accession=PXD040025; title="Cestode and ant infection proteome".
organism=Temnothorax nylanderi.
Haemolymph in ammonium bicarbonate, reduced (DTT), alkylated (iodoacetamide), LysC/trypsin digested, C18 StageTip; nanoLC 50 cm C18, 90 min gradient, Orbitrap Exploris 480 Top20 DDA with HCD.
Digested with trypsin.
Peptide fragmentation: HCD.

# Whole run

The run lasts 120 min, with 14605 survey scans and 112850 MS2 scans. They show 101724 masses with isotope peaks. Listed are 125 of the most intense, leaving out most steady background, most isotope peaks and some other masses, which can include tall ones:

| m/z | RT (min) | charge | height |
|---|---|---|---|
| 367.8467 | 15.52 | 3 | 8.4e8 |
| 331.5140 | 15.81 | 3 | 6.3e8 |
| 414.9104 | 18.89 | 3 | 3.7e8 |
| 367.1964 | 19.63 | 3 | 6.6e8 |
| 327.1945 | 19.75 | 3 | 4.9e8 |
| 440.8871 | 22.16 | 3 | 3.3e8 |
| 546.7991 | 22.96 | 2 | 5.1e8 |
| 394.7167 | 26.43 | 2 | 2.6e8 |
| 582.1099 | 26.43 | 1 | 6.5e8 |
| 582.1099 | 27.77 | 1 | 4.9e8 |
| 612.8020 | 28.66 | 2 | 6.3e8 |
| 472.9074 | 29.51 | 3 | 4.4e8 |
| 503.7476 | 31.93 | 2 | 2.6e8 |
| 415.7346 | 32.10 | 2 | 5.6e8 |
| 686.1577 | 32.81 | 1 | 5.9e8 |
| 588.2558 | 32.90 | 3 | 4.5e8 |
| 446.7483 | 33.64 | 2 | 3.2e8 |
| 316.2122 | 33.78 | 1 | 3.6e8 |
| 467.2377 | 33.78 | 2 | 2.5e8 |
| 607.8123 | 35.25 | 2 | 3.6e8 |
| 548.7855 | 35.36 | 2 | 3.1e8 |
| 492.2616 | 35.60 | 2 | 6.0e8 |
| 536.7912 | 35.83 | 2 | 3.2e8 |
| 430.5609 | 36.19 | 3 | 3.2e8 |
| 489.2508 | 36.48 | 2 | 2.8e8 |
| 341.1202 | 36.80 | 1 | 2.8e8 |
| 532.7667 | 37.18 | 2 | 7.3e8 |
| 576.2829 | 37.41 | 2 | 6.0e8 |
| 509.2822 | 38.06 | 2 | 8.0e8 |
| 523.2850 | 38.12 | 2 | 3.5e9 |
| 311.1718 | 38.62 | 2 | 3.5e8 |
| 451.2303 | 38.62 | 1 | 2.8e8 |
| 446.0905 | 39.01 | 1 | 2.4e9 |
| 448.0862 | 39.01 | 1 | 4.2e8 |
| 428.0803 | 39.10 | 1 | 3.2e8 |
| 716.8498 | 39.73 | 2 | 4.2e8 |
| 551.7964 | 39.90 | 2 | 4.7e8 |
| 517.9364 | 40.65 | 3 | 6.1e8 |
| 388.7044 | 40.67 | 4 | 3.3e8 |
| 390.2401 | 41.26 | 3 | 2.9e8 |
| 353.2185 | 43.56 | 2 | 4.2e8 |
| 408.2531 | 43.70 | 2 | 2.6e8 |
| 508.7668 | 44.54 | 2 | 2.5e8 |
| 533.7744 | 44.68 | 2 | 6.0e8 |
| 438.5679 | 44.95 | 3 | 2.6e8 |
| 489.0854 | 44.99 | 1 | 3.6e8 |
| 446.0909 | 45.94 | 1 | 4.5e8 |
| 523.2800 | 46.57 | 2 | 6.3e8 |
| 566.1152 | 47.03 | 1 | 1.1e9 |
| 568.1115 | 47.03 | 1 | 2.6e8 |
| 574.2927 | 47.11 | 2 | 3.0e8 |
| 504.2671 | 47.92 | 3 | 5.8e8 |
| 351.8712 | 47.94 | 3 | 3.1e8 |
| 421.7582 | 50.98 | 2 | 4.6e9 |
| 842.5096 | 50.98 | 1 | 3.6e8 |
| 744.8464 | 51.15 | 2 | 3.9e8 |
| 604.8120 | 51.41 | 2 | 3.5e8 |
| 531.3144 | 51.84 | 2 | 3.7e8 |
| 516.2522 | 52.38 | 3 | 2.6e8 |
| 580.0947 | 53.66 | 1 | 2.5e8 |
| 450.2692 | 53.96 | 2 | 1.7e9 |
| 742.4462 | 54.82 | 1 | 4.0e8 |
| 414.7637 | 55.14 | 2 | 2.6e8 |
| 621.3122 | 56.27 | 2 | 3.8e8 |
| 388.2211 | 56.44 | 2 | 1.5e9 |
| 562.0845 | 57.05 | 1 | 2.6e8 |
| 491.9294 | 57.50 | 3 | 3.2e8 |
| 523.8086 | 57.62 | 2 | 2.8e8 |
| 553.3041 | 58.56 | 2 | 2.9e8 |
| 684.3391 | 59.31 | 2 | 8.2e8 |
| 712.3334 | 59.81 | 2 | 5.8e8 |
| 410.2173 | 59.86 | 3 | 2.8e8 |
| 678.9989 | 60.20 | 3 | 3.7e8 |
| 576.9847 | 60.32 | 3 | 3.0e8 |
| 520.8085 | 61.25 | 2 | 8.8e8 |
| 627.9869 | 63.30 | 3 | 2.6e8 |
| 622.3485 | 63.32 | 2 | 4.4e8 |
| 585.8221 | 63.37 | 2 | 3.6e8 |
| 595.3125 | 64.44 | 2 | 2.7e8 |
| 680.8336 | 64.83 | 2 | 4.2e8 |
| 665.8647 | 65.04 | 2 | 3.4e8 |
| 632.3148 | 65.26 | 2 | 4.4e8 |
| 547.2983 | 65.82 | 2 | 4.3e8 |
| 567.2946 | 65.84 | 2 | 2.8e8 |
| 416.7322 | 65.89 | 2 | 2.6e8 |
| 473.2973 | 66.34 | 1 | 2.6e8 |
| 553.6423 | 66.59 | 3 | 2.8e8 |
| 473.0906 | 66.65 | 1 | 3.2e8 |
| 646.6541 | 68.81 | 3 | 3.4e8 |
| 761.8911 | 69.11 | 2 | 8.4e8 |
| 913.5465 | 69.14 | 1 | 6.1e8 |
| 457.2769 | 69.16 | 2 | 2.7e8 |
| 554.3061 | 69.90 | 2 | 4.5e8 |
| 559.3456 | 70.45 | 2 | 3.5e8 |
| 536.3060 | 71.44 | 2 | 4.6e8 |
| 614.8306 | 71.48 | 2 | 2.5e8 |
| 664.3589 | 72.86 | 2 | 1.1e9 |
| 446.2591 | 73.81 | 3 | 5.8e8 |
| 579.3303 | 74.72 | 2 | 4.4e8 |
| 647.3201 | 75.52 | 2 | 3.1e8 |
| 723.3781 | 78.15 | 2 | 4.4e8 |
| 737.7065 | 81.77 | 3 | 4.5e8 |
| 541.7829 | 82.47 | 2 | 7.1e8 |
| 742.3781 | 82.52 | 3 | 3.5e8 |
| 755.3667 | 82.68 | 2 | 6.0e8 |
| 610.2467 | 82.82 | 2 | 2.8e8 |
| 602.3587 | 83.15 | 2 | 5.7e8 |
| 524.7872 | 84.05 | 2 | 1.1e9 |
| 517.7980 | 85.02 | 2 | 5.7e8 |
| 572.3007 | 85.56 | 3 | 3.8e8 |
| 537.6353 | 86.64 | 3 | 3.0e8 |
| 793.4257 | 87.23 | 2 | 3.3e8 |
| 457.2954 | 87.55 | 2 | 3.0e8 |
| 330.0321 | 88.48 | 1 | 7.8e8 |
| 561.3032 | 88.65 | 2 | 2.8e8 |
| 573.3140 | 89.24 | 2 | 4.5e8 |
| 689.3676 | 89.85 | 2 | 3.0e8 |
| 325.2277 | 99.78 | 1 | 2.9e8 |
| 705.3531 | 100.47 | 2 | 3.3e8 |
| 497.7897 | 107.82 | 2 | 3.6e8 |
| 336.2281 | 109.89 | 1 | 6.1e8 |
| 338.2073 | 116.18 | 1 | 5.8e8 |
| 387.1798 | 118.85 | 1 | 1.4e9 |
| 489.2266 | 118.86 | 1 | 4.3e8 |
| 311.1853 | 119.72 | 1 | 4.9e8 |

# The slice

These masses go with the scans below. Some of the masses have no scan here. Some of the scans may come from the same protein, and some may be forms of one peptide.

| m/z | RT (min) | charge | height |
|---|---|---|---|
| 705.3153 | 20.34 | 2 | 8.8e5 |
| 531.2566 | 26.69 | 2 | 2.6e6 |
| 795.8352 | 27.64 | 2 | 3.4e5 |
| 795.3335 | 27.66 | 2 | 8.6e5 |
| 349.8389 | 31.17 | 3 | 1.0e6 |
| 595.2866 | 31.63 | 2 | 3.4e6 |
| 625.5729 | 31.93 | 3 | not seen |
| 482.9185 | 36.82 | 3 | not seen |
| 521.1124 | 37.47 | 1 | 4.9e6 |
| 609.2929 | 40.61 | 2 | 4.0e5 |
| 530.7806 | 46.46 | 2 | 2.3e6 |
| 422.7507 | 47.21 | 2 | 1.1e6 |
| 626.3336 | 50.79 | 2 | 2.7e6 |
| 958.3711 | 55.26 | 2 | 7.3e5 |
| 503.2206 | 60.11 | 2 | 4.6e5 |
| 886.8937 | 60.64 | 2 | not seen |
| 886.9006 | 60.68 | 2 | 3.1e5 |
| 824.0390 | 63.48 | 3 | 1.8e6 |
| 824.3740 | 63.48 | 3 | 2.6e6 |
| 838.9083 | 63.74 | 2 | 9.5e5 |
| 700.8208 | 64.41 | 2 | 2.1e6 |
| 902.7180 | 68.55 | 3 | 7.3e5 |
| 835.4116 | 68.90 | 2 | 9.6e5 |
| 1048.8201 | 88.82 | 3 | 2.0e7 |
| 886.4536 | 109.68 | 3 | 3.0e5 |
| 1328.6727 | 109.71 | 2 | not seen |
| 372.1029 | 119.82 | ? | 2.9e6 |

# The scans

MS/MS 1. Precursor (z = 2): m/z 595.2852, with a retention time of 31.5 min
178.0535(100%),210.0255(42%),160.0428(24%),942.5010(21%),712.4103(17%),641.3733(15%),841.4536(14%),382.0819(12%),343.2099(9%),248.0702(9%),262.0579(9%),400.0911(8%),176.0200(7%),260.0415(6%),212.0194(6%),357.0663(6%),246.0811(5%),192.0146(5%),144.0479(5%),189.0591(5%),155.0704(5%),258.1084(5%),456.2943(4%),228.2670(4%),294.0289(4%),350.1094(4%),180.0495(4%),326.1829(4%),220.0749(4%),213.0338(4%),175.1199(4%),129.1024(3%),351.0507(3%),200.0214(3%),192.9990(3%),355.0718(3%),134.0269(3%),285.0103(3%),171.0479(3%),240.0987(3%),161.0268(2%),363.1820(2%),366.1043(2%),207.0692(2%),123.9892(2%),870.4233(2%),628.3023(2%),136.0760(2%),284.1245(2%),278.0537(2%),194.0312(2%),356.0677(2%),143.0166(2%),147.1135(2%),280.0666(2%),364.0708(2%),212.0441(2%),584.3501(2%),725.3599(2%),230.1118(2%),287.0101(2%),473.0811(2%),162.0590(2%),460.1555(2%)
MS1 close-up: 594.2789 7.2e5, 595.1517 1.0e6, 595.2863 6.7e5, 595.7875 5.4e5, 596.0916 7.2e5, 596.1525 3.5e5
Ion assignments:
175.1199 y1 +R
343.2099 y3 +PA
456.2943 y4 +L
584.3501 y5 +Q
641.3733 y6 +G
712.4103 y7 +A
841.4536 y8 +E
942.5010 y9 +T
248.0702 b2 +SC(cam)
326.1829 y3-NH3
220.0749 a2
240.0987 internal EAG-H2O
258.1084 internal EAG
Sequence: SC(cam)TEAGQLPAR (secure, 99%)
Protein: Papilin isoform X1 (LOC112468935, A0A6J1RH68, Temnothorax curvispinosus)

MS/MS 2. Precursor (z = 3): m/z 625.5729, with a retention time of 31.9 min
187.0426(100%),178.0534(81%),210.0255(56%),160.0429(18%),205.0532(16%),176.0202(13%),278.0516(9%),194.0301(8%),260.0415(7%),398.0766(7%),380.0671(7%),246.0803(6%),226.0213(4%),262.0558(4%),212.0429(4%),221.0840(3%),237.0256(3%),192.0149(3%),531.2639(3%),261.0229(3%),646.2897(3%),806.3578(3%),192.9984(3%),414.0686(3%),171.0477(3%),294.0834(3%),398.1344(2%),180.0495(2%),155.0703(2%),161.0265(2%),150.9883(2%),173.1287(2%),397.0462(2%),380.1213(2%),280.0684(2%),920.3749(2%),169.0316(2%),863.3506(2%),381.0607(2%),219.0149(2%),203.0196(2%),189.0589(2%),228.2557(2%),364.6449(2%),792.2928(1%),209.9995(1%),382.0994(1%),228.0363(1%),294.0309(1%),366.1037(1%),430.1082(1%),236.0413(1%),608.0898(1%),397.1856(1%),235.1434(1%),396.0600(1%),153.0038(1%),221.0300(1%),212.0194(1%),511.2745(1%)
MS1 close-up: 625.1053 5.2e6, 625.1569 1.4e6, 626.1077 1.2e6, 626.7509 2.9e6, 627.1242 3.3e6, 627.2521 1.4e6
Ion assignments:
531.2639 y5
646.2897 y6 +D
863.3506 y8 +GC(cam)
920.3749 y9 +G
792.2928 b6
Sequence: AC(cam)HEFM(ox)YGGC(cam)DGNANR (probable, 90%)
Protein: Papilin isoform X1 (LOC112468935, A0A6J1RH68, Temnothorax curvispinosus)

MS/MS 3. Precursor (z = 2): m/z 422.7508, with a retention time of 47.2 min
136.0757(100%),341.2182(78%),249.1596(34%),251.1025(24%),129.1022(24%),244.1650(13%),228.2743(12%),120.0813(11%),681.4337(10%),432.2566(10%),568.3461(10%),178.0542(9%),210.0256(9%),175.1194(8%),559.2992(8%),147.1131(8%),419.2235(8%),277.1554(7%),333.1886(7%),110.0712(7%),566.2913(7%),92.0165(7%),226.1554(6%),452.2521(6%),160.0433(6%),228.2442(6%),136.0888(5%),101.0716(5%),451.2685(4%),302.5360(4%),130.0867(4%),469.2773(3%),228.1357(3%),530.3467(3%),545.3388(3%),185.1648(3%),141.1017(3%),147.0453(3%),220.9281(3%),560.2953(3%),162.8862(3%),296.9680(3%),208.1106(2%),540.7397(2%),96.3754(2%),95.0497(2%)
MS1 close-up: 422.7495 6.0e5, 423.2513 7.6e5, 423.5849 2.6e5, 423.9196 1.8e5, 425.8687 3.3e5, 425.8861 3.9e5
Ion assignments:
147.1131 y1 +K
244.1650 y2 +P
341.2182 y3 +P
469.2773 y4 +Q
568.3461 y5 +V
681.4337 y6 +L
277.1554 b2 +YL
129.1022 y1-H2O
130.0867 y1-NH3
226.1554 y2-H2O
451.2685 y4-H2O
452.2521 y4-NH3
249.1596 a2
228.1357 internal VQ
101.0716 immonium Q
136.0757 immonium Y
Sequence: YLVQPPK (secure, 99%)
Protein: Papilin isoform X1 (LOC112468935, A0A6J1RH68, Temnothorax curvispinosus)

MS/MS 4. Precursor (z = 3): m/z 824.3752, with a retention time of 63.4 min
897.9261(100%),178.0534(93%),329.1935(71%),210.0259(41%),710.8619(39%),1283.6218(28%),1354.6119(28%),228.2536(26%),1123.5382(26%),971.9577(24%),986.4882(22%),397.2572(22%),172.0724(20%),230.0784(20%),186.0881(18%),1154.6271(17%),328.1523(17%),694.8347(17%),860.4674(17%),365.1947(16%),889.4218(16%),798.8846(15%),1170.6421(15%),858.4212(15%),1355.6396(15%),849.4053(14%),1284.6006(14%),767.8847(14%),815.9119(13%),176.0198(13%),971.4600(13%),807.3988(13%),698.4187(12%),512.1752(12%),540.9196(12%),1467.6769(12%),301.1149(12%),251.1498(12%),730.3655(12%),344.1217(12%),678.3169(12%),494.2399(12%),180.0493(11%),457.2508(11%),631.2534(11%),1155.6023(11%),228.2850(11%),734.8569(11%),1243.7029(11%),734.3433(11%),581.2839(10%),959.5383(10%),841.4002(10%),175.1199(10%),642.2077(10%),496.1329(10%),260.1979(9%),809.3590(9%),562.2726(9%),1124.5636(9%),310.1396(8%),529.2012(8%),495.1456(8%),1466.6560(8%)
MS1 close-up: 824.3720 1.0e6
Ion assignments:
175.1199 y1 +R
329.1935 y3 +PG
457.2508 y4 +Q
730.3655 y6 +C(cam)L
858.4212 y7 +Q
986.4882 y8 +Q
1123.5382 y9 +H
562.2726 y9²⁺
1354.6119 y11 +AC(cam)
1467.6769 y12 +I
734.3433 y12²⁺
798.8846 y13²⁺ +E
849.4053 y14²⁺ +T
897.9261 y15²⁺ +P
971.4600 y16²⁺ +F
186.0881 b2 +AN
301.1149 b3 +D
529.2012 b5 +NN
841.4002 y7-NH3
889.4218 y15-NH3²⁺
512.1752 b5-NH3
310.1396 internal PTE-H2O
328.1523 internal PTE
344.1217 internal NDN
971.9577 y16²⁺ iso1
Sequence: ANDNNFPTEIAC(cam)HQQC(cam)LQPGR via the M+1 peak (secure, 99%)
Protein: Papilin isoform X1 (LOC112468935, A0A6J1RH68, Temnothorax curvispinosus)

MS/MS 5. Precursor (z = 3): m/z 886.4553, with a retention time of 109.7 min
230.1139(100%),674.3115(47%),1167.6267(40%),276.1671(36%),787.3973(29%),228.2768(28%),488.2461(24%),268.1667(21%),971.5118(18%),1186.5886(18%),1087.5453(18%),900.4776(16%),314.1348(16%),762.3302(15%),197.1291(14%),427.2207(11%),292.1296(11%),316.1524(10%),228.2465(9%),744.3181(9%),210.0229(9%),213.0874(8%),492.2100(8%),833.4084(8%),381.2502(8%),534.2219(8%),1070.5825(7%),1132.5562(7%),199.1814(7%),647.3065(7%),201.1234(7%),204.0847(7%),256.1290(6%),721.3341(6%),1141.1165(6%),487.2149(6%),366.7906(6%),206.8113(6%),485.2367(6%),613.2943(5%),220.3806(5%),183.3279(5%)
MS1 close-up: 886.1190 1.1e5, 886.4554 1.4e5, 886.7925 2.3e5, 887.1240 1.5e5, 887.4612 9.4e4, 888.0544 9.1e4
Ion assignments:
276.1671 y2 +TR
488.2461 y4 +PD
674.3115 y6 +GE
787.3973 y7 +I
900.4776 y8 +I
971.5118 y9 +A
1070.5825 y10 +V
1167.6267 y11 +P
492.2100 b4
833.4084 b7 +LDI
268.1667 internal PVA
314.1348 internal EPS
381.2502 internal LPVA
427.2207 internal PSEL
Sequence: AEYQLDITEPSELPVAIIGEPDTR via the M+1 peak (probable, 90%)
Protein: Papilin isoform X1 (LOC112468935, A0A6J1RH68, Temnothorax curvispinosus)

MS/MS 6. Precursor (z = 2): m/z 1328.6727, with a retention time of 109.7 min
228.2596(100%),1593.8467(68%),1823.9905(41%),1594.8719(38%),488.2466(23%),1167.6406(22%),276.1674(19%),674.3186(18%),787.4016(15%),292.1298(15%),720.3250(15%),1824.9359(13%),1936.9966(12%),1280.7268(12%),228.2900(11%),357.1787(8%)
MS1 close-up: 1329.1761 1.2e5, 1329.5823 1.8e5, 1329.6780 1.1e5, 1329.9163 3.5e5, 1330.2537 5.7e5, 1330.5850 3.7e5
Ion assignments:
276.1674 y2 +TR
488.2466 y4 +PD
674.3186 y6 +GE
787.4016 y7 +I
1167.6406 y11
1280.7268 y12 +L
1593.8467 y15 +PSE
1936.9966 y18 +ITE
720.3250 b6
292.1298 internal YQ
357.1787 internal QLD
Sequence: AEYQLDITEPSELPVAIIGEPDTR (probable, 90%)
Protein: Papilin isoform X1 (LOC112468935, A0A6J1RH68, Temnothorax curvispinosus)

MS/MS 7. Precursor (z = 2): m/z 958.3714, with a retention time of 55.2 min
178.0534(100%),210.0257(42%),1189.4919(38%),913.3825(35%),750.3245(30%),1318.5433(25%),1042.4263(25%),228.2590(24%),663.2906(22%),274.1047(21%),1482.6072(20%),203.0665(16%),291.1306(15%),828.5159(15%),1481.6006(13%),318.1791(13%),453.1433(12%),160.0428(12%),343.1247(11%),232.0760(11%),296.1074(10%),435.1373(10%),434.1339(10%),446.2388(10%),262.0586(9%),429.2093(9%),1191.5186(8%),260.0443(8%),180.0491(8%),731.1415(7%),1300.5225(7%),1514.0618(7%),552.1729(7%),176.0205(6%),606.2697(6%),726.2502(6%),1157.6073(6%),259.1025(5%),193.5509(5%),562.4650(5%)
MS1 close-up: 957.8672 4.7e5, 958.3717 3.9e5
Ion assignments:
318.1791 y3 +GNK
446.2388 y4 +Q
606.2697 y5 +C(cam)
663.2906 y6 +G
750.3245 y7 +S
913.3825 y8 +Y
1042.4263 y9 +E
1189.4919 y10 +F
1318.5433 y11 +E
1481.6006 y12 +Y
203.0665 b2 +SD
274.1047 b3 +A
434.1339 b4 +C(cam)
726.2502 b6 +YE
429.2093 y4-NH3
1300.5225 y11-H2O
232.0760 internal AC(cam)
435.1373 internal C(cam)YE-H2O
453.1433 internal C(cam)YE
1482.6072 y12 iso1
Sequence: SDAC(cam)YEFEYSGC(cam)QGNK via the M+1 peak (secure, 99%)
Protein: Papilin isoform X1 (LOC112468935, A0A6J1RH68, Temnothorax curvispinosus)

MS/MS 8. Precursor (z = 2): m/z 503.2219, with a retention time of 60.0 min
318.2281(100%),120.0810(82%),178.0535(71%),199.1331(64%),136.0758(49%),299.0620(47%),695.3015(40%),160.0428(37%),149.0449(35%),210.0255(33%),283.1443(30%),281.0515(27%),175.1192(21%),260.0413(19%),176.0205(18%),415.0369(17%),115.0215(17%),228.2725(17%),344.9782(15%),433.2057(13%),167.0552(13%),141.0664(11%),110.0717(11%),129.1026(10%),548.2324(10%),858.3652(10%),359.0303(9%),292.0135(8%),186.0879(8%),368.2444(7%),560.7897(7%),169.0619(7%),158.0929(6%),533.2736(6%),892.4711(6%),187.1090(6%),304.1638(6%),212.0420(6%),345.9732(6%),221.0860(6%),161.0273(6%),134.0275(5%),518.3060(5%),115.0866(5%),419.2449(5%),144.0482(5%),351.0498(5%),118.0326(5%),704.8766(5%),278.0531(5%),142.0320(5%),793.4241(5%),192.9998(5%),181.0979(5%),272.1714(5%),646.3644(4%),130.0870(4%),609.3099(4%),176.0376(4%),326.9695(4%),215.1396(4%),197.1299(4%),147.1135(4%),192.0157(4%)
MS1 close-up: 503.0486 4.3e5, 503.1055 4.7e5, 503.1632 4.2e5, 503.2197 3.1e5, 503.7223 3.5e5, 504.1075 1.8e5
Ion assignments:
175.1192 y1 +R
304.1638 y2 +E
433.2057 y3 +E
548.2324 y4 +D
695.3015 y5 +F
858.3652 y6 +Y
158.0929 y1-NH3
283.1443 a2
120.0810 immonium F
136.0758 immonium Y
Sequence: FYFDEER (secure, 99%)
Protein: Papilin isoform X1 (LOC112468935, A0A6J1RH68, Temnothorax curvispinosus)

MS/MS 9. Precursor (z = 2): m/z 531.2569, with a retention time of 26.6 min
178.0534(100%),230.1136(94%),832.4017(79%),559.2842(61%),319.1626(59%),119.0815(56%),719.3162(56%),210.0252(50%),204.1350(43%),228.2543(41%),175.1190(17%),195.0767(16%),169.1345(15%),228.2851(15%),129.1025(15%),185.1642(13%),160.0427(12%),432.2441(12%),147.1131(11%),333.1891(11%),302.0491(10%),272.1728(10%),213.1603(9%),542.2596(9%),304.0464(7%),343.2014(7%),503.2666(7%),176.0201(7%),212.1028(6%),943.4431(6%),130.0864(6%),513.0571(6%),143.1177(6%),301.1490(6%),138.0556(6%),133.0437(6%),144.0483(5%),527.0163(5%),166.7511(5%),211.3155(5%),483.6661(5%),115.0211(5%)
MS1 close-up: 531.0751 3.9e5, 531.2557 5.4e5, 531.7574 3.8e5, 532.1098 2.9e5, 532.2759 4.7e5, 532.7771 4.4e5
Ion assignments:
175.1190 y1 +R
333.1891 y3 +GT
559.2842 y5 +PE
719.3162 y6 +C(cam)
832.4017 y7 +I
230.1136 b2 +TQ
343.2014 b3 +I
542.2596 y5-NH3
943.4431 y8-NH3
212.1028 b2-H2O
133.0437 immonium C(cam)
Sequence: TQIC(cam)PEGTR (secure, 99%)
Protein: Papilin isoform X1 (LOC112468935, A0A6J1RH68, Temnothorax curvispinosus)

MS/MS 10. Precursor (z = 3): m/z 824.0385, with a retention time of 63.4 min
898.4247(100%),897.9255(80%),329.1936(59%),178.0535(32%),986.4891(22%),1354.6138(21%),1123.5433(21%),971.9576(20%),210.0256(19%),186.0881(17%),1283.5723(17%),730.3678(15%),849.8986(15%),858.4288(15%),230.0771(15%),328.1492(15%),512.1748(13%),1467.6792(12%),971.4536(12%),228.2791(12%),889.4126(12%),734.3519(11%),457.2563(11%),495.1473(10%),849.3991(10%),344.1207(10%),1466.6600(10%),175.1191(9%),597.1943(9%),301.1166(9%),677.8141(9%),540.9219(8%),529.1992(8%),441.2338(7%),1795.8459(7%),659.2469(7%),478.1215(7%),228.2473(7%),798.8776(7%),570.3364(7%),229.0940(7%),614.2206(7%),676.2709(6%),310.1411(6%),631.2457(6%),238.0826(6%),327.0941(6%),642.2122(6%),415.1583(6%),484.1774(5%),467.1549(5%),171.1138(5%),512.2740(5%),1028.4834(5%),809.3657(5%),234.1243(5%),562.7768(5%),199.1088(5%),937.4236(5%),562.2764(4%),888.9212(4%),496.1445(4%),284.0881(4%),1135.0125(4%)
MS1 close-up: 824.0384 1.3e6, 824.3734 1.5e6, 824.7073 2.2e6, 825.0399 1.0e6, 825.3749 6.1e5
Ion assignments:
175.1191 y1 +R
329.1936 y3 +PG
457.2563 y4 +Q
570.3364 y5 +L
730.3678 y6 +C(cam)
858.4288 y7 +Q
986.4891 y8 +Q
1123.5433 y9 +H
562.2764 y9²⁺
1283.5723 y10 +C(cam)
1354.6138 y11 +A
677.8141 y11²⁺
734.3519 y12²⁺ +I
798.8776 y13²⁺ +E
849.3991 y14²⁺ +T
897.9255 y15²⁺ +P
971.4536 y16²⁺ +F
1028.4834 y17²⁺ +N
186.0881 b2 +AN
301.1166 b3 +D
415.1583 b4 +N
529.1992 b5 +N
676.2709 b6 +F
888.9212 y15-H2O²⁺
889.4126 y15-NH3²⁺
284.0881 b3-NH3
512.1748 b5-NH3
659.2469 b6-NH3
171.1138 internal PT-CO
199.1088 internal PT
229.0940 internal NN
230.0771 internal ND
310.1411 internal PTE-H2O
328.1492 internal PTE
344.1207 internal NDN
441.2338 internal PTEI
512.2740 internal PTEIA
562.7768 y9²⁺ iso1
849.8986 y14²⁺ iso1
898.4247 y15²⁺ iso1
971.9576 y16²⁺ iso1
Sequence: ANDNNFPTEIAC(cam)HQQC(cam)LQPGR (secure, 99%)
Protein: Papilin isoform X1 (LOC112468935, A0A6J1RH68, Temnothorax curvispinosus)

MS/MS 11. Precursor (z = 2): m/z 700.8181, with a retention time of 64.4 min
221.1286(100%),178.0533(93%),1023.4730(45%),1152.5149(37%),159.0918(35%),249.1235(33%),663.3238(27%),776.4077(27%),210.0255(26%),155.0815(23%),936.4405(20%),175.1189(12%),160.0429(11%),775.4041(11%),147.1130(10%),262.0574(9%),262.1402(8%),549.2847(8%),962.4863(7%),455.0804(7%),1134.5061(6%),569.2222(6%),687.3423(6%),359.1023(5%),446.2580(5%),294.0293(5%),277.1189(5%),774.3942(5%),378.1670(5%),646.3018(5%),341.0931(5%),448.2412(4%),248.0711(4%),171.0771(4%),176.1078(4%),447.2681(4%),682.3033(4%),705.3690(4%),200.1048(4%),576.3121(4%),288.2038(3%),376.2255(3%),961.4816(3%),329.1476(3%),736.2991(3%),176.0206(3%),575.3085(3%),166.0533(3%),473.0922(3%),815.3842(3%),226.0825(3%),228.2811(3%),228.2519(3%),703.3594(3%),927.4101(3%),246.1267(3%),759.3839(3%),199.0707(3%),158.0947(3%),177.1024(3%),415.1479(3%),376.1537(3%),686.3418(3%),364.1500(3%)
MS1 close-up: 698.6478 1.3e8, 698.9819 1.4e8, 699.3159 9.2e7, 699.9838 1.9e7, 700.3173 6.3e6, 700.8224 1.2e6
Ion assignments:
175.1189 y1 +R
288.2038 y2 +L
549.2847 y4 +TC(cam)
663.3238 y5 +N
776.4077 y6 +I
936.4405 y7 +C(cam)
1023.4730 y8 +S
1152.5149 y9 +E
249.1235 b2 +TF
378.1670 b3 +E
158.0947 y1-NH3
646.3018 y5-NH3
759.3839 y6-NH3
1134.5061 y9-H2O
221.1286 a2
248.0711 internal SC(cam)
277.1189 internal FE
364.1500 internal FES
Sequence: TFESC(cam)INTC(cam)LR (secure, 99%)
Protein: Papilin isoform X1 (LOC112468935, A0A6J1RH68, Temnothorax curvispinosus)

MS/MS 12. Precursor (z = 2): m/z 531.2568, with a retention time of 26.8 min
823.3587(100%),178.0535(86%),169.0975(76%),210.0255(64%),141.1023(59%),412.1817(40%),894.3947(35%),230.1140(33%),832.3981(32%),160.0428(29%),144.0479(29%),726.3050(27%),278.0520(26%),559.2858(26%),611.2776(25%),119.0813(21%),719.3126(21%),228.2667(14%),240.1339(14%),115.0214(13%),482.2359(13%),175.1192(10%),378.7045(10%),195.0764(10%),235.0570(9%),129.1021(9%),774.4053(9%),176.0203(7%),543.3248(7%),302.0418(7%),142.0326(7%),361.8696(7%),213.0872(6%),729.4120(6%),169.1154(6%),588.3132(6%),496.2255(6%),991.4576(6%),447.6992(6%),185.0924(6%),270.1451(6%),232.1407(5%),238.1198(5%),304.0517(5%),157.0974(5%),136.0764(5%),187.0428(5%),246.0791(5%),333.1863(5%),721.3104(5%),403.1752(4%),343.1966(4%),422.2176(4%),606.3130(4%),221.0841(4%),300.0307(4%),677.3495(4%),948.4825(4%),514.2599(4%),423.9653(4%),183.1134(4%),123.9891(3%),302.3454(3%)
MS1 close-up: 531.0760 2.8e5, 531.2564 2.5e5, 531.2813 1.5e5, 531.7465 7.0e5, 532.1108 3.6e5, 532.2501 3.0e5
The same precursor as scan 9 and at about the same time. The peaks in common include that scan's b2, b3, y1, y3, y5, y6 and y7.
Ion assignments:
175.1192 y1 +R
333.1863 y3 +GT
559.2858 y5 +PE
719.3126 y6 +C(cam)
832.3981 y7 +I
230.1140 b2 +TQ
343.1966 b3 +I
213.0872 b2-NH3
Sequence: TQIC(cam)PEGTR (probable, 90%)
Protein: Papilin isoform X1 (LOC112468935, A0A6J1RH68, Temnothorax curvispinosus)

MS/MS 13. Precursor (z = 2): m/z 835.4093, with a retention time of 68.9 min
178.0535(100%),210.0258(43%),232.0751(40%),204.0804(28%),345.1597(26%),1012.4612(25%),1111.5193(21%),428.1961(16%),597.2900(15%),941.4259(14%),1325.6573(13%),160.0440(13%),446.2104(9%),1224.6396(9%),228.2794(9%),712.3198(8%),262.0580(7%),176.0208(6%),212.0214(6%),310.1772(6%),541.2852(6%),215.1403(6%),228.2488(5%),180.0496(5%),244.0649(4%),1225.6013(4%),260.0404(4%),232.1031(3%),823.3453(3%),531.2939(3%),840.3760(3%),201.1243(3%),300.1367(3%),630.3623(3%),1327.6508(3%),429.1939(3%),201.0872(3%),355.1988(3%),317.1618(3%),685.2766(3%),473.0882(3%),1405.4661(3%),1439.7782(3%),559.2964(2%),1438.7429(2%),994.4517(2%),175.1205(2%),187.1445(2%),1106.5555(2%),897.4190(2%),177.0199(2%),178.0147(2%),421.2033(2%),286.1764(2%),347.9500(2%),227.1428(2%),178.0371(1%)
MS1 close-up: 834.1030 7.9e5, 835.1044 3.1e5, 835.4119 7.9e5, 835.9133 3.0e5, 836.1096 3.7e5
Ion assignments:
310.1772 y2 +YK
597.2900 y5 +GTE
712.3198 y6 +D
840.3760 y7 +Q
941.4259 y8 +T
1012.4612 y9 +A
1111.5193 y10 +V
1325.6573 y12 +TL
1438.7429 y13 +I
232.0751 b2 +C(cam)A
345.1597 b3 +I
446.2104 b4 +T
559.2964 b5 +L
421.2033 y3-H2O
823.3453 y7-NH3
994.4517 y9-H2O
428.1961 b4-H2O
541.2852 b5-H2O
204.0804 a2
317.1618 a3
531.2939 a5
187.1445 internal IT-CO
215.1403 internal IT
286.1764 internal AIT
Sequence: C(cam)AITLVATQDGTEYK (secure, 99%)
Protein: Papilin isoform X1 (LOC112468935, A0A6J1RH68, Temnothorax curvispinosus)

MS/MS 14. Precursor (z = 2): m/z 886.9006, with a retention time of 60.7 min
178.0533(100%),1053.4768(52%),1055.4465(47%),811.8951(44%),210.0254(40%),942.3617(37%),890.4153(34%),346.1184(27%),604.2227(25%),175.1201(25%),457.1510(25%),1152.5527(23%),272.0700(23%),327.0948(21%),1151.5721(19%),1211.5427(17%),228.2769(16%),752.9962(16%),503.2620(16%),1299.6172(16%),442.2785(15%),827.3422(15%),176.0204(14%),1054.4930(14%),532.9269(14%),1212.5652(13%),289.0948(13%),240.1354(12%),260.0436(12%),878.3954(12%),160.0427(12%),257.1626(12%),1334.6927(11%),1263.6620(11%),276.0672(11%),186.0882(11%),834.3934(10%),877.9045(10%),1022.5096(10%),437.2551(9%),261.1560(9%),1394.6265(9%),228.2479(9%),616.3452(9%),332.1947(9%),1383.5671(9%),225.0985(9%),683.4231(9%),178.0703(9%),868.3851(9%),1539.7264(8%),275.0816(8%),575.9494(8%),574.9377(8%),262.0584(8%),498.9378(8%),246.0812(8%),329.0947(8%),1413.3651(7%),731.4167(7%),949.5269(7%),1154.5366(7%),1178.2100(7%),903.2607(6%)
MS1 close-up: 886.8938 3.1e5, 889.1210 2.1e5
Ion assignments:
261.1560 y2 +NK
332.1947 y3 +A
503.2620 y5 +GN
616.3452 y6 +L
890.4153 y9 +GGC(cam)
1053.4768 y10 +Y
1152.5527 y11 +V
1299.6172 y12 +F
289.0948 b2 +QC(cam)
346.1184 b3 +G
272.0700 b2-NH3
329.0947 b3-NH3
457.1510 b4-NH3
604.2227 b5-NH3
877.9045 prec-H2O²⁺
878.3954 prec-NH3²⁺
275.0816 internal GGC(cam)
Sequence: QC(cam)GQFVYGGC(cam)LGNANK (secure, 99%)
Protein: Papilin isoform X1 (LOC112468935, A0A6J1RH68, Temnothorax curvispinosus)
Probably mixed in: DC(cam)NGDGVIDC(cam)DDYVR (2+, m/z 886.85): y1 175.1201, b2 276.0672, y6 827.3422, y7 942.3617, y8 1055.4465, y10 1211.5427

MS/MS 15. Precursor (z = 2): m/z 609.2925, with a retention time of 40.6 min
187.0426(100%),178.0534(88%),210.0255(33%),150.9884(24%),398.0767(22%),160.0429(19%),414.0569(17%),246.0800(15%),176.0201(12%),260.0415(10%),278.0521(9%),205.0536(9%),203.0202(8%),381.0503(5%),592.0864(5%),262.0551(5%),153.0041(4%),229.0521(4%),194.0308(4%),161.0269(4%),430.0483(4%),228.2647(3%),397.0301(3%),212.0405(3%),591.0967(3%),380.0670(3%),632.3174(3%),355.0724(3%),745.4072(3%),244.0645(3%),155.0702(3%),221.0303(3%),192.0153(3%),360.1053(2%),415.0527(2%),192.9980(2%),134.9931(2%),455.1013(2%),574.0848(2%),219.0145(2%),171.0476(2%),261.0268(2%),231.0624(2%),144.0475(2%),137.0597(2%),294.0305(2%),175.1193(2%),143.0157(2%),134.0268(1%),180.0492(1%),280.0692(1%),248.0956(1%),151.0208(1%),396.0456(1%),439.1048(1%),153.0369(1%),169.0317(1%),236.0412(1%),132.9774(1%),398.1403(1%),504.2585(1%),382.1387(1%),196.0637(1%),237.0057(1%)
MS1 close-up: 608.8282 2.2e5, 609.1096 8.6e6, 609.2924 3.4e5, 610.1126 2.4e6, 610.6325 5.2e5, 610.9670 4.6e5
Ion assignments:
175.1193 y1 +R
504.2585 y4 +TNN
632.3174 y5 +Q
745.4072 y6 +I
231.0624 b2 +DD
360.1053 b3 +E
Sequence: DDELIQTNNR (probable, 90%)
Protein: Papilin isoform X1 (LOC112468935, A0A6J1RH68, Temnothorax curvispinosus)

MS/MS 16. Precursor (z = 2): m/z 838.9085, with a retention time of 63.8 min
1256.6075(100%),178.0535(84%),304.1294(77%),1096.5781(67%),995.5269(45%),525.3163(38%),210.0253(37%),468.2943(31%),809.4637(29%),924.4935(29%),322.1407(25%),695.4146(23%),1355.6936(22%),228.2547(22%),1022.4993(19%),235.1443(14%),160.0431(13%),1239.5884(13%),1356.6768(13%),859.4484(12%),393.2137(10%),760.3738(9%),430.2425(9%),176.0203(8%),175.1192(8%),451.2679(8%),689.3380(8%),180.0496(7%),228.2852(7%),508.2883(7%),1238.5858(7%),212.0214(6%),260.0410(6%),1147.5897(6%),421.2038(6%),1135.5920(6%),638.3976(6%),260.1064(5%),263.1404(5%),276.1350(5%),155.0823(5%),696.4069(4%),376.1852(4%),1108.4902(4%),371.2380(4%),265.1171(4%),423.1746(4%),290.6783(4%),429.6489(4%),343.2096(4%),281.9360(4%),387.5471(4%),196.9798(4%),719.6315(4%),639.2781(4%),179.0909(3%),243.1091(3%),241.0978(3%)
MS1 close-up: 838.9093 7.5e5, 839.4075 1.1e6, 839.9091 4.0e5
Ion assignments:
175.1192 y1 +R
371.2380 y3 +PV
468.2943 y4 +P
525.3163 y5 +G
638.3976 y6 +L
695.4146 y7 +G
809.4637 y8 +N
924.4935 y9 +D
995.5269 y10 +A
1096.5781 y11 +T
1256.6075 y12 +C(cam)
322.1407 b3 +GTY
421.2038 b4 +V
451.2679 y4-NH3
508.2883 y5-NH3
1238.5858 y12-H2O
1239.5884 y12-NH3
304.1294 b3-H2O
393.2137 a4
155.0823 internal GP
235.1443 internal YV-CO
260.1064 internal VC(cam)
263.1404 internal YV
265.1171 internal TY
Sequence: GTYVC(cam)TADNGLGPPVR (secure, 99%)
Protein: Papilin isoform X1 (LOC112468935, A0A6J1RH68, Temnothorax curvispinosus)
Probably mixed in: ANDNQLYVAC(cam)VSPAR (2+, m/z 839.41): y3 343.2096, y4 430.2425, y6 689.3380, y7 760.3738, y8 859.4484, y10 1135.5920

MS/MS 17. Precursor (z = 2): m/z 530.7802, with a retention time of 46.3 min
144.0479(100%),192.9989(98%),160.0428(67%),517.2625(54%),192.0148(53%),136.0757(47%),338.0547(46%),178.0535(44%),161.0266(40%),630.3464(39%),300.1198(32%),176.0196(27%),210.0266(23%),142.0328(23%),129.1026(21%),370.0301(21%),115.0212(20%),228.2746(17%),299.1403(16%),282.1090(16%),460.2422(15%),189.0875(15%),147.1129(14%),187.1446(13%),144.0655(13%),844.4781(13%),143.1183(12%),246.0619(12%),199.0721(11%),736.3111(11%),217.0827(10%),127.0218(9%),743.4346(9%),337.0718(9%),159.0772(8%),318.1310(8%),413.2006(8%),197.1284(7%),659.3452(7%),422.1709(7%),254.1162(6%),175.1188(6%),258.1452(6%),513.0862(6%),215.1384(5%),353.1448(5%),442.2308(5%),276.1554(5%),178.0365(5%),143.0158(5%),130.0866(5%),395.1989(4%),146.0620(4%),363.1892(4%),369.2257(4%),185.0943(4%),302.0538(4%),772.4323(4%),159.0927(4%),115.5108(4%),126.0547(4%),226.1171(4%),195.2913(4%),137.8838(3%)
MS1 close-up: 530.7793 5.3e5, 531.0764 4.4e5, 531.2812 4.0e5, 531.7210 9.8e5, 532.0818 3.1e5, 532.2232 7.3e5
Ion assignments:
147.1129 y1 +K
276.1554 y2 +E
363.1892 y3 +S
460.2422 y4 +P
517.2625 y5 +G
630.3464 y6 +I
743.4346 y7 +L
844.4781 y8 +T
217.0827 b2 +DT
318.1310 b3 +T
129.1026 y1-H2O
130.0866 y1-NH3
258.1452 y2-H2O
442.2308 y4-H2O
199.0721 b2-H2O
300.1198 b3-H2O
413.2006 b4-H2O
189.0875 a2
Sequence: DTTLIGPSEK (secure, 99%)
Protein: Papilin isoform X1 (LOC112468935, A0A6J1RH68, Temnothorax curvispinosus)

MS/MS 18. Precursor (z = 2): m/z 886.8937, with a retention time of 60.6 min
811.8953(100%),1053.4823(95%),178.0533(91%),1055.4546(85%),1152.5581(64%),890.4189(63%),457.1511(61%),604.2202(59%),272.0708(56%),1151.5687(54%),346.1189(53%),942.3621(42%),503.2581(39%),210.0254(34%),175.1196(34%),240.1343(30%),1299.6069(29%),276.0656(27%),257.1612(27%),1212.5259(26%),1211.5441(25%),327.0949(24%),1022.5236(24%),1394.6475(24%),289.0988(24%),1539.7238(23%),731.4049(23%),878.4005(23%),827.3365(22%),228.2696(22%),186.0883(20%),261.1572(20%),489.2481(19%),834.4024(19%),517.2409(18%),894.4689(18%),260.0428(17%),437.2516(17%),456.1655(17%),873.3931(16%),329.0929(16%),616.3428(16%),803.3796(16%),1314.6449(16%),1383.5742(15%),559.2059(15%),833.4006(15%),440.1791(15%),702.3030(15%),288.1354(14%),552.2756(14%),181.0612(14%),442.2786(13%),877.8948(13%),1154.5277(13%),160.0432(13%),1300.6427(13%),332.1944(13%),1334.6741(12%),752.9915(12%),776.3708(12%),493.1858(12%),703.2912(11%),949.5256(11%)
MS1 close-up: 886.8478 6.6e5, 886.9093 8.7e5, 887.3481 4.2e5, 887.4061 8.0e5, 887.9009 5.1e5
Same precursor as scan 14 and at about the same time. Shared peaks include that scan's y2, y3, y5, y6, y9, y10, y11 and y12.
Ion assignments:
261.1572 y2 +NK
332.1944 y3 +A
503.2581 y5 +GN
616.3428 y6 +L
776.3708 y7 +C(cam)
833.4006 y8 +G
890.4189 y9 +G
1053.4823 y10 +Y
1152.5581 y11 +V
1299.6069 y12 +F
289.0988 b2 +QC(cam)
346.1189 b3 +G
873.3931 y9-NH3
272.0708 b2-NH3
329.0929 b3-NH3
456.1655 b4-H2O
457.1511 b4-NH3
604.2202 b5-NH3
702.3030 b6-H2O
703.2912 b6-NH3
877.8948 prec-H2O²⁺
493.1858 internal C(cam)GQF
878.4005 prec-H2O²⁺ iso1
Sequence: QC(cam)GQFVYGGC(cam)LGNANK (secure, 99%)
Protein: Papilin isoform X1 (LOC112468935, A0A6J1RH68, Temnothorax curvispinosus)
Probably mixed in: DC(cam)NGDGVIDC(cam)DDYVR (2+, m/z 886.85): y1 175.1196, b2 276.0656, y3 437.2516, y6 827.3365, y7 942.3621, y8 1055.4546, y10 1211.5441

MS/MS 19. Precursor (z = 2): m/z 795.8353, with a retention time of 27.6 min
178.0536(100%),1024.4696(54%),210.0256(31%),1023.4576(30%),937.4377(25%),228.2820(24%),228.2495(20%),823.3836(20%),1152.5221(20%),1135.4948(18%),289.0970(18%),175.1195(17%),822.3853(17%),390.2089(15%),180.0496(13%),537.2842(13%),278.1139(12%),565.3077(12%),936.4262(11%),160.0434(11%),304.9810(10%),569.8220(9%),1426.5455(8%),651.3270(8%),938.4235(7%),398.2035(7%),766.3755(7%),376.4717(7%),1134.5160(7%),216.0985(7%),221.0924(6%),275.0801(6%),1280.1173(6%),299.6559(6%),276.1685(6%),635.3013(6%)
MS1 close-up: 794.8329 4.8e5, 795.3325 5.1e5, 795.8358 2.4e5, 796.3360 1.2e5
Ion assignments:
175.1195 y1 +R
276.1685 y2 +T
390.2089 y3 +N
537.2842 y4 +F
651.3270 y5 +N
822.3853 y7 +GN
936.4262 y8 +N
1023.4576 y9 +S
221.0924 b2 +YG
278.1139 b3 +G
275.0801 internal GGC(cam)
823.3836 y7 iso1
937.4377 y8 iso1
1024.4696 y9 iso1
Sequence: YGGC(cam)QSNGNNFNTR via the M+2 peak (secure, 98%)
Protein: Papilin isoform X1 (LOC112468935, A0A6J1RH68, Temnothorax curvispinosus)

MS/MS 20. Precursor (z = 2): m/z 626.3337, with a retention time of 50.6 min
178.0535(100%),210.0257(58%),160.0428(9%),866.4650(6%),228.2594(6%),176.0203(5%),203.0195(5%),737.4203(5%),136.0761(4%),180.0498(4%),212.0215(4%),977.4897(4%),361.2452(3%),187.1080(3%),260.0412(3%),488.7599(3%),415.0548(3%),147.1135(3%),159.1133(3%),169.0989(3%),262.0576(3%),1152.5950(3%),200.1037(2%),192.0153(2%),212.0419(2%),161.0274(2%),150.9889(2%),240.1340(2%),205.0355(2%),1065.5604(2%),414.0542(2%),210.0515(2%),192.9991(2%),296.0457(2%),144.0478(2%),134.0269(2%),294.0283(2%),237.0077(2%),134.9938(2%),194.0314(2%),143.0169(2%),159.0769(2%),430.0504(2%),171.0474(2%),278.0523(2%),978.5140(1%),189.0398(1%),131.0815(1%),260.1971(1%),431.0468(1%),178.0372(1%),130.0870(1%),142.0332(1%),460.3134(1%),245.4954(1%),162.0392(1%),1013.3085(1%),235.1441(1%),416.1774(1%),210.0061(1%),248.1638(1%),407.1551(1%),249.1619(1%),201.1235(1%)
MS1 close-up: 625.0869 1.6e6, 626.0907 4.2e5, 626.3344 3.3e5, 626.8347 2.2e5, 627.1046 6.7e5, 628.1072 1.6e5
Ion assignments:
147.1135 y1 +K
260.1971 y2 +L
361.2452 y3 +T
460.3134 y4 +V
737.4203 y7 +GGY
866.4650 y8 +E
1065.5604 y10 +AQ
1152.5950 y11 +S
187.1080 b2 +VS
130.0870 y1-NH3
977.4897 y9-NH3
488.7599 y9-H2O²⁺
169.0989 b2-H2O
240.1340 b3-H2O
159.1133 a2
136.0761 immonium Y
Sequence: VSAQEGGYVTLK (secure, 99%)
Protein: Papilin isoform X1 (LOC112468935, A0A6J1RH68, Temnothorax curvispinosus)

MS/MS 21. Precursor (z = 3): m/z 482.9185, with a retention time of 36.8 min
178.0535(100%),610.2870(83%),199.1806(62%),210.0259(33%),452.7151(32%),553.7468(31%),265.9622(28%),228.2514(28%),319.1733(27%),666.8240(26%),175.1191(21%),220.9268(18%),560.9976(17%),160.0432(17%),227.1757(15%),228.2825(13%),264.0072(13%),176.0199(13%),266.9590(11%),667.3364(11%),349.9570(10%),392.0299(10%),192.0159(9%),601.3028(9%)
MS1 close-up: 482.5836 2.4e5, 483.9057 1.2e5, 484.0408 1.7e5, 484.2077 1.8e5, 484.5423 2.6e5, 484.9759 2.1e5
Ion assignments:
175.1191 y1 +R
319.1733 y3 +SG
452.7151 y8²⁺
553.7468 y10²⁺ +SD
610.2870 y11²⁺ +I
666.8240 y12²⁺ +I
227.1757 b2 +LI
199.1806 a2
Sequence: LIISDANREDSGR via the M+1 peak (secure, 99%)
Protein: Papilin isoform X1 (LOC112468935, A0A6J1RH68, Temnothorax curvispinosus)

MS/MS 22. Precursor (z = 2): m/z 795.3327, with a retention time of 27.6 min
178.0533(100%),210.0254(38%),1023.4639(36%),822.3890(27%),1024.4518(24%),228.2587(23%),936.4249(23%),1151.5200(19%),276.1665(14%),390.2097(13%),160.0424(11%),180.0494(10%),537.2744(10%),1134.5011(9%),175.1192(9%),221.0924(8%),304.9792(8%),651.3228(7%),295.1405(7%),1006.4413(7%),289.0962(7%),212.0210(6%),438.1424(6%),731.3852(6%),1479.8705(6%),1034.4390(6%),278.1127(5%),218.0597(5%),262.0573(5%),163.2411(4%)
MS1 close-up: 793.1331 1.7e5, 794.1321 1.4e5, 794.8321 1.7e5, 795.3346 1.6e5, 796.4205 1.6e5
Ion assignments:
175.1192 y1 +R
276.1665 y2 +T
390.2097 y3 +N
537.2744 y4 +F
651.3228 y5 +N
822.3890 y7 +GN
936.4249 y8 +N
1023.4639 y9 +S
1151.5200 y10 +Q
221.0924 b2 +YG
278.1127 b3 +G
438.1424 b4 +C(cam)
1006.4413 y9-NH3
1134.5011 y10-NH3
218.0597 internal GC(cam)
289.0962 internal C(cam)Q
Sequence: YGGC(cam)QSNGNNFNTR via the M+1 peak (secure, 99%)
Protein: Papilin isoform X1 (LOC112468935, A0A6J1RH68, Temnothorax curvispinosus)

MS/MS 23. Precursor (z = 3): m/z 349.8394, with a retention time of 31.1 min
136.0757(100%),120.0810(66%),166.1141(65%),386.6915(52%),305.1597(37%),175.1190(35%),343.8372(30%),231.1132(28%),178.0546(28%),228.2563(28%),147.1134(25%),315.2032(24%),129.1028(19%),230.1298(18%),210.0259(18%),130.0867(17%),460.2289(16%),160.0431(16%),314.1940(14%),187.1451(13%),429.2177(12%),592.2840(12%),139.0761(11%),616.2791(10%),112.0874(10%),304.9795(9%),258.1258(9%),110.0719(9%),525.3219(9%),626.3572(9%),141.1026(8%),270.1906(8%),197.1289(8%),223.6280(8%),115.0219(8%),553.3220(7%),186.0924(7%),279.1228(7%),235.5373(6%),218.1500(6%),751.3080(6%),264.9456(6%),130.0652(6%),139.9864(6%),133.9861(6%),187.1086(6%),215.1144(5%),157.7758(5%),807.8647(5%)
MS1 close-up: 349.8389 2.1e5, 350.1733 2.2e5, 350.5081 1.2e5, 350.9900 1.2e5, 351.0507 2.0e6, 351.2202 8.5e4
Ion assignments:
175.1190 y1 +R
166.1141 y2²⁺ +R
223.6280 y3²⁺ +D
305.1597 y4²⁺ +Y
386.6915 y5²⁺ +Y
460.2289 y6²⁺ +F
314.1940 y2-NH3
429.2177 y3-NH3
215.1144 y3-NH3²⁺
592.2840 y4-NH3
258.1258 b2-H2O
343.8372 prec-H2O³⁺
112.0874 immonium R-NH3
120.0810 immonium F
136.0757 immonium Y
Sequence: QFYYDRR (secure, 99%)
Protein: Papilin isoform X1 (LOC112468935, A0A6J1RH68, Temnothorax curvispinosus)

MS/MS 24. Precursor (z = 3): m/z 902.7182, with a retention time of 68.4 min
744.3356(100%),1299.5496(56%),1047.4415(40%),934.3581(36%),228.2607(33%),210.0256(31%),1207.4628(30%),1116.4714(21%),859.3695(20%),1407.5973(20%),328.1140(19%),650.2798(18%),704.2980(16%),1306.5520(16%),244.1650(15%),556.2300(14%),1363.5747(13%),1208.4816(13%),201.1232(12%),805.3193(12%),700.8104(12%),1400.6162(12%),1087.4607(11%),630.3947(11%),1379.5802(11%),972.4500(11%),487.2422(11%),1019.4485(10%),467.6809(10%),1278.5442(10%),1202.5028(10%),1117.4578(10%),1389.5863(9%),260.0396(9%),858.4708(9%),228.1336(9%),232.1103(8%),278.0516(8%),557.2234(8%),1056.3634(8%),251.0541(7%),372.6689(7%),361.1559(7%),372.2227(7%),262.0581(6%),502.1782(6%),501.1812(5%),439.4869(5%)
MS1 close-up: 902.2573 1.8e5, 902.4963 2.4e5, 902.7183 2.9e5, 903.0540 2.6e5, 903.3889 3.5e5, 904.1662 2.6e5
Ion assignments:
244.1650 y2 +PK
372.2227 y3 +Q
487.2422 y4 +D
744.3356 y6 +PC(cam)
372.6689 y6²⁺
859.3695 y7 +D
972.4500 y8 +I
1087.4607 y9 +D
1202.5028 y10 +D
1299.5496 y11 +P
650.2798 y11²⁺
1400.6162 y12 +T
700.8104 y12²⁺
805.3193 b6
934.3581 b7 +E
467.6809 b7²⁺
1047.4415 b8 +L
1207.4628 b9 +C(cam)
1306.5520 b10 +V
1407.5973 b11 +T
704.2980 b11²⁺
1389.5863 b11-H2O
1019.4485 a8
1278.5442 a10
201.1232 internal VT
328.1140 internal PDD
361.1559 internal C(cam)VT
Sequence: TREEC(cam)EELC(cam)VTPDDIDPC(cam)DQPK (secure, 99%)
Protein: Papilin isoform X1 (LOC112468935, A0A6J1RH68, Temnothorax curvispinosus)

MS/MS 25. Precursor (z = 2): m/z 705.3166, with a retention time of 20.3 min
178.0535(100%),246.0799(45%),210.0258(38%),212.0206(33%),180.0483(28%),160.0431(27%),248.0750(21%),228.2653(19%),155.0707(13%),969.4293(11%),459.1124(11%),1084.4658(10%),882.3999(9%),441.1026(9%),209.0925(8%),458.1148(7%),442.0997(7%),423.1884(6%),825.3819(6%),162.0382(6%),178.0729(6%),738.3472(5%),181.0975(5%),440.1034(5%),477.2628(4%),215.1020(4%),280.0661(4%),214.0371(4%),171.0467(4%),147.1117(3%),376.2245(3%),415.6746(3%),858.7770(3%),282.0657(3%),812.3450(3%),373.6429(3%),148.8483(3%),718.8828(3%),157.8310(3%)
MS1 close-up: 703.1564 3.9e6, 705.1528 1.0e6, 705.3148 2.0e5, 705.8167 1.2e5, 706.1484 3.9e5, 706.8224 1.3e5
Ion assignments:
147.1117 y1 +K
376.2245 y4 +GAT
477.2628 y5 +T
738.3472 y7 +C(cam)T
825.3819 y8 +S
882.3999 y9 +G
969.4293 y10 +S
1084.4658 y11 +D
209.0925 b2-H2O
423.1884 b4-H2O
Sequence: EPVDSGSC(cam)TTGATK (probable, 90%)
Protein: Papilin isoform X1 (LOC112468935, A0A6J1RH68, Temnothorax curvispinosus)

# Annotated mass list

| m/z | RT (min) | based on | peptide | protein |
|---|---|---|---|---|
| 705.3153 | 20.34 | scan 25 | EPVDSGSC(cam)TTGATK | Papilin isoform X1 (A0A6J1RH68) |
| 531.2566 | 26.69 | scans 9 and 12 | TQIC(cam)PEGTR | Papilin isoform X1 (A0A6J1RH68) |
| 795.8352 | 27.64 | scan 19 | YGGC(cam)QSNGNNFNTR via the M+2 peak | Papilin isoform X1 (A0A6J1RH68) |
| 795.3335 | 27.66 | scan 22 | YGGC(cam)QSNGNNFNTR via the M+1 peak | Papilin isoform X1 (A0A6J1RH68) |
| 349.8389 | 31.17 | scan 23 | QFYYDRR | Papilin isoform X1 (A0A6J1RH68) |
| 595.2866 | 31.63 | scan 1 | SC(cam)TEAGQLPAR | Papilin isoform X1 (A0A6J1RH68) |
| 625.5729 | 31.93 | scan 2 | AC(cam)HEFM(ox)YGGC(cam)DGNANR | Papilin isoform X1 (A0A6J1RH68) |
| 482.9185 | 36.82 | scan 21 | LIISDANREDSGR via the M+1 peak | Papilin isoform X1 (A0A6J1RH68) |
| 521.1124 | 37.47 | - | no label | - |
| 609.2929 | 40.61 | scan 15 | DDELIQTNNR | Papilin isoform X1 (A0A6J1RH68) |
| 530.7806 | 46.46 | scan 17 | DTTLIGPSEK | Papilin isoform X1 (A0A6J1RH68) |
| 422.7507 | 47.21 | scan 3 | YLVQPPK | Papilin isoform X1 (A0A6J1RH68) |
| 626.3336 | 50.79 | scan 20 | VSAQEGGYVTLK | Papilin isoform X1 (A0A6J1RH68) |
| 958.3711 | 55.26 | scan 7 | SDAC(cam)YEFEYSGC(cam)QGNK via the M+1 peak | Papilin isoform X1 (A0A6J1RH68) |
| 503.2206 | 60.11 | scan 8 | FYFDEER | Papilin isoform X1 (A0A6J1RH68) |
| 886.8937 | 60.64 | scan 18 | QC(cam)GQFVYGGC(cam)LGNANK | Papilin isoform X1 (A0A6J1RH68) |
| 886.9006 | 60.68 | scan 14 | QC(cam)GQFVYGGC(cam)LGNANK | Papilin isoform X1 (A0A6J1RH68) |
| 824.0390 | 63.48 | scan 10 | ANDNNFPTEIAC(cam)HQQC(cam)LQPGR | Papilin isoform X1 (A0A6J1RH68) |
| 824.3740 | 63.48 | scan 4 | ANDNNFPTEIAC(cam)HQQC(cam)LQPGR via the M+1 peak | Papilin isoform X1 (A0A6J1RH68) |
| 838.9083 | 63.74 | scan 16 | GTYVC(cam)TADNGLGPPVR | Papilin isoform X1 (A0A6J1RH68) |
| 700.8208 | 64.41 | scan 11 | TFESC(cam)INTC(cam)LR | Papilin isoform X1 (A0A6J1RH68) |
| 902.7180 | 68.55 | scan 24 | TREEC(cam)EELC(cam)VTPDDIDPC(cam)DQPK | Papilin isoform X1 (A0A6J1RH68) |
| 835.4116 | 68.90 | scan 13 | C(cam)AITLVATQDGTEYK | Papilin isoform X1 (A0A6J1RH68) |
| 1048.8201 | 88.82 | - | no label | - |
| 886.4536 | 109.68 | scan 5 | AEYQLDITEPSELPVAIIGEPDTR via the M+1 peak | Papilin isoform X1 (A0A6J1RH68) |
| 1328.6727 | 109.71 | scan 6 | AEYQLDITEPSELPVAIIGEPDTR | Papilin isoform X1 (A0A6J1RH68) |
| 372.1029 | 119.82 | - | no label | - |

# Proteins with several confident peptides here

- Scans 1, 2, 3, 4, 5, 6, 7, 8, 9, 10, 11, 12, 13, 14, 15, 16, 17, 18, 19, 20, 21, 22, 23, 24 and 25: 20 peptides of Papilin isoform X1 (LOC112468935, A0A6J1RH68, Temnothorax curvispinosus). These scans cover residues 1695-1710, 1713-1734, 1765-1785, 1949-1962, 1991-2013, 2136-2151, 2185-2198, 2200-2206, 2226-2236, 2288-2311, 2394-2405, 2421-2430, 2451-2490, 2587-2593, 2686-2695, 2704-2716 and 2775-2785 of its 2804 residues.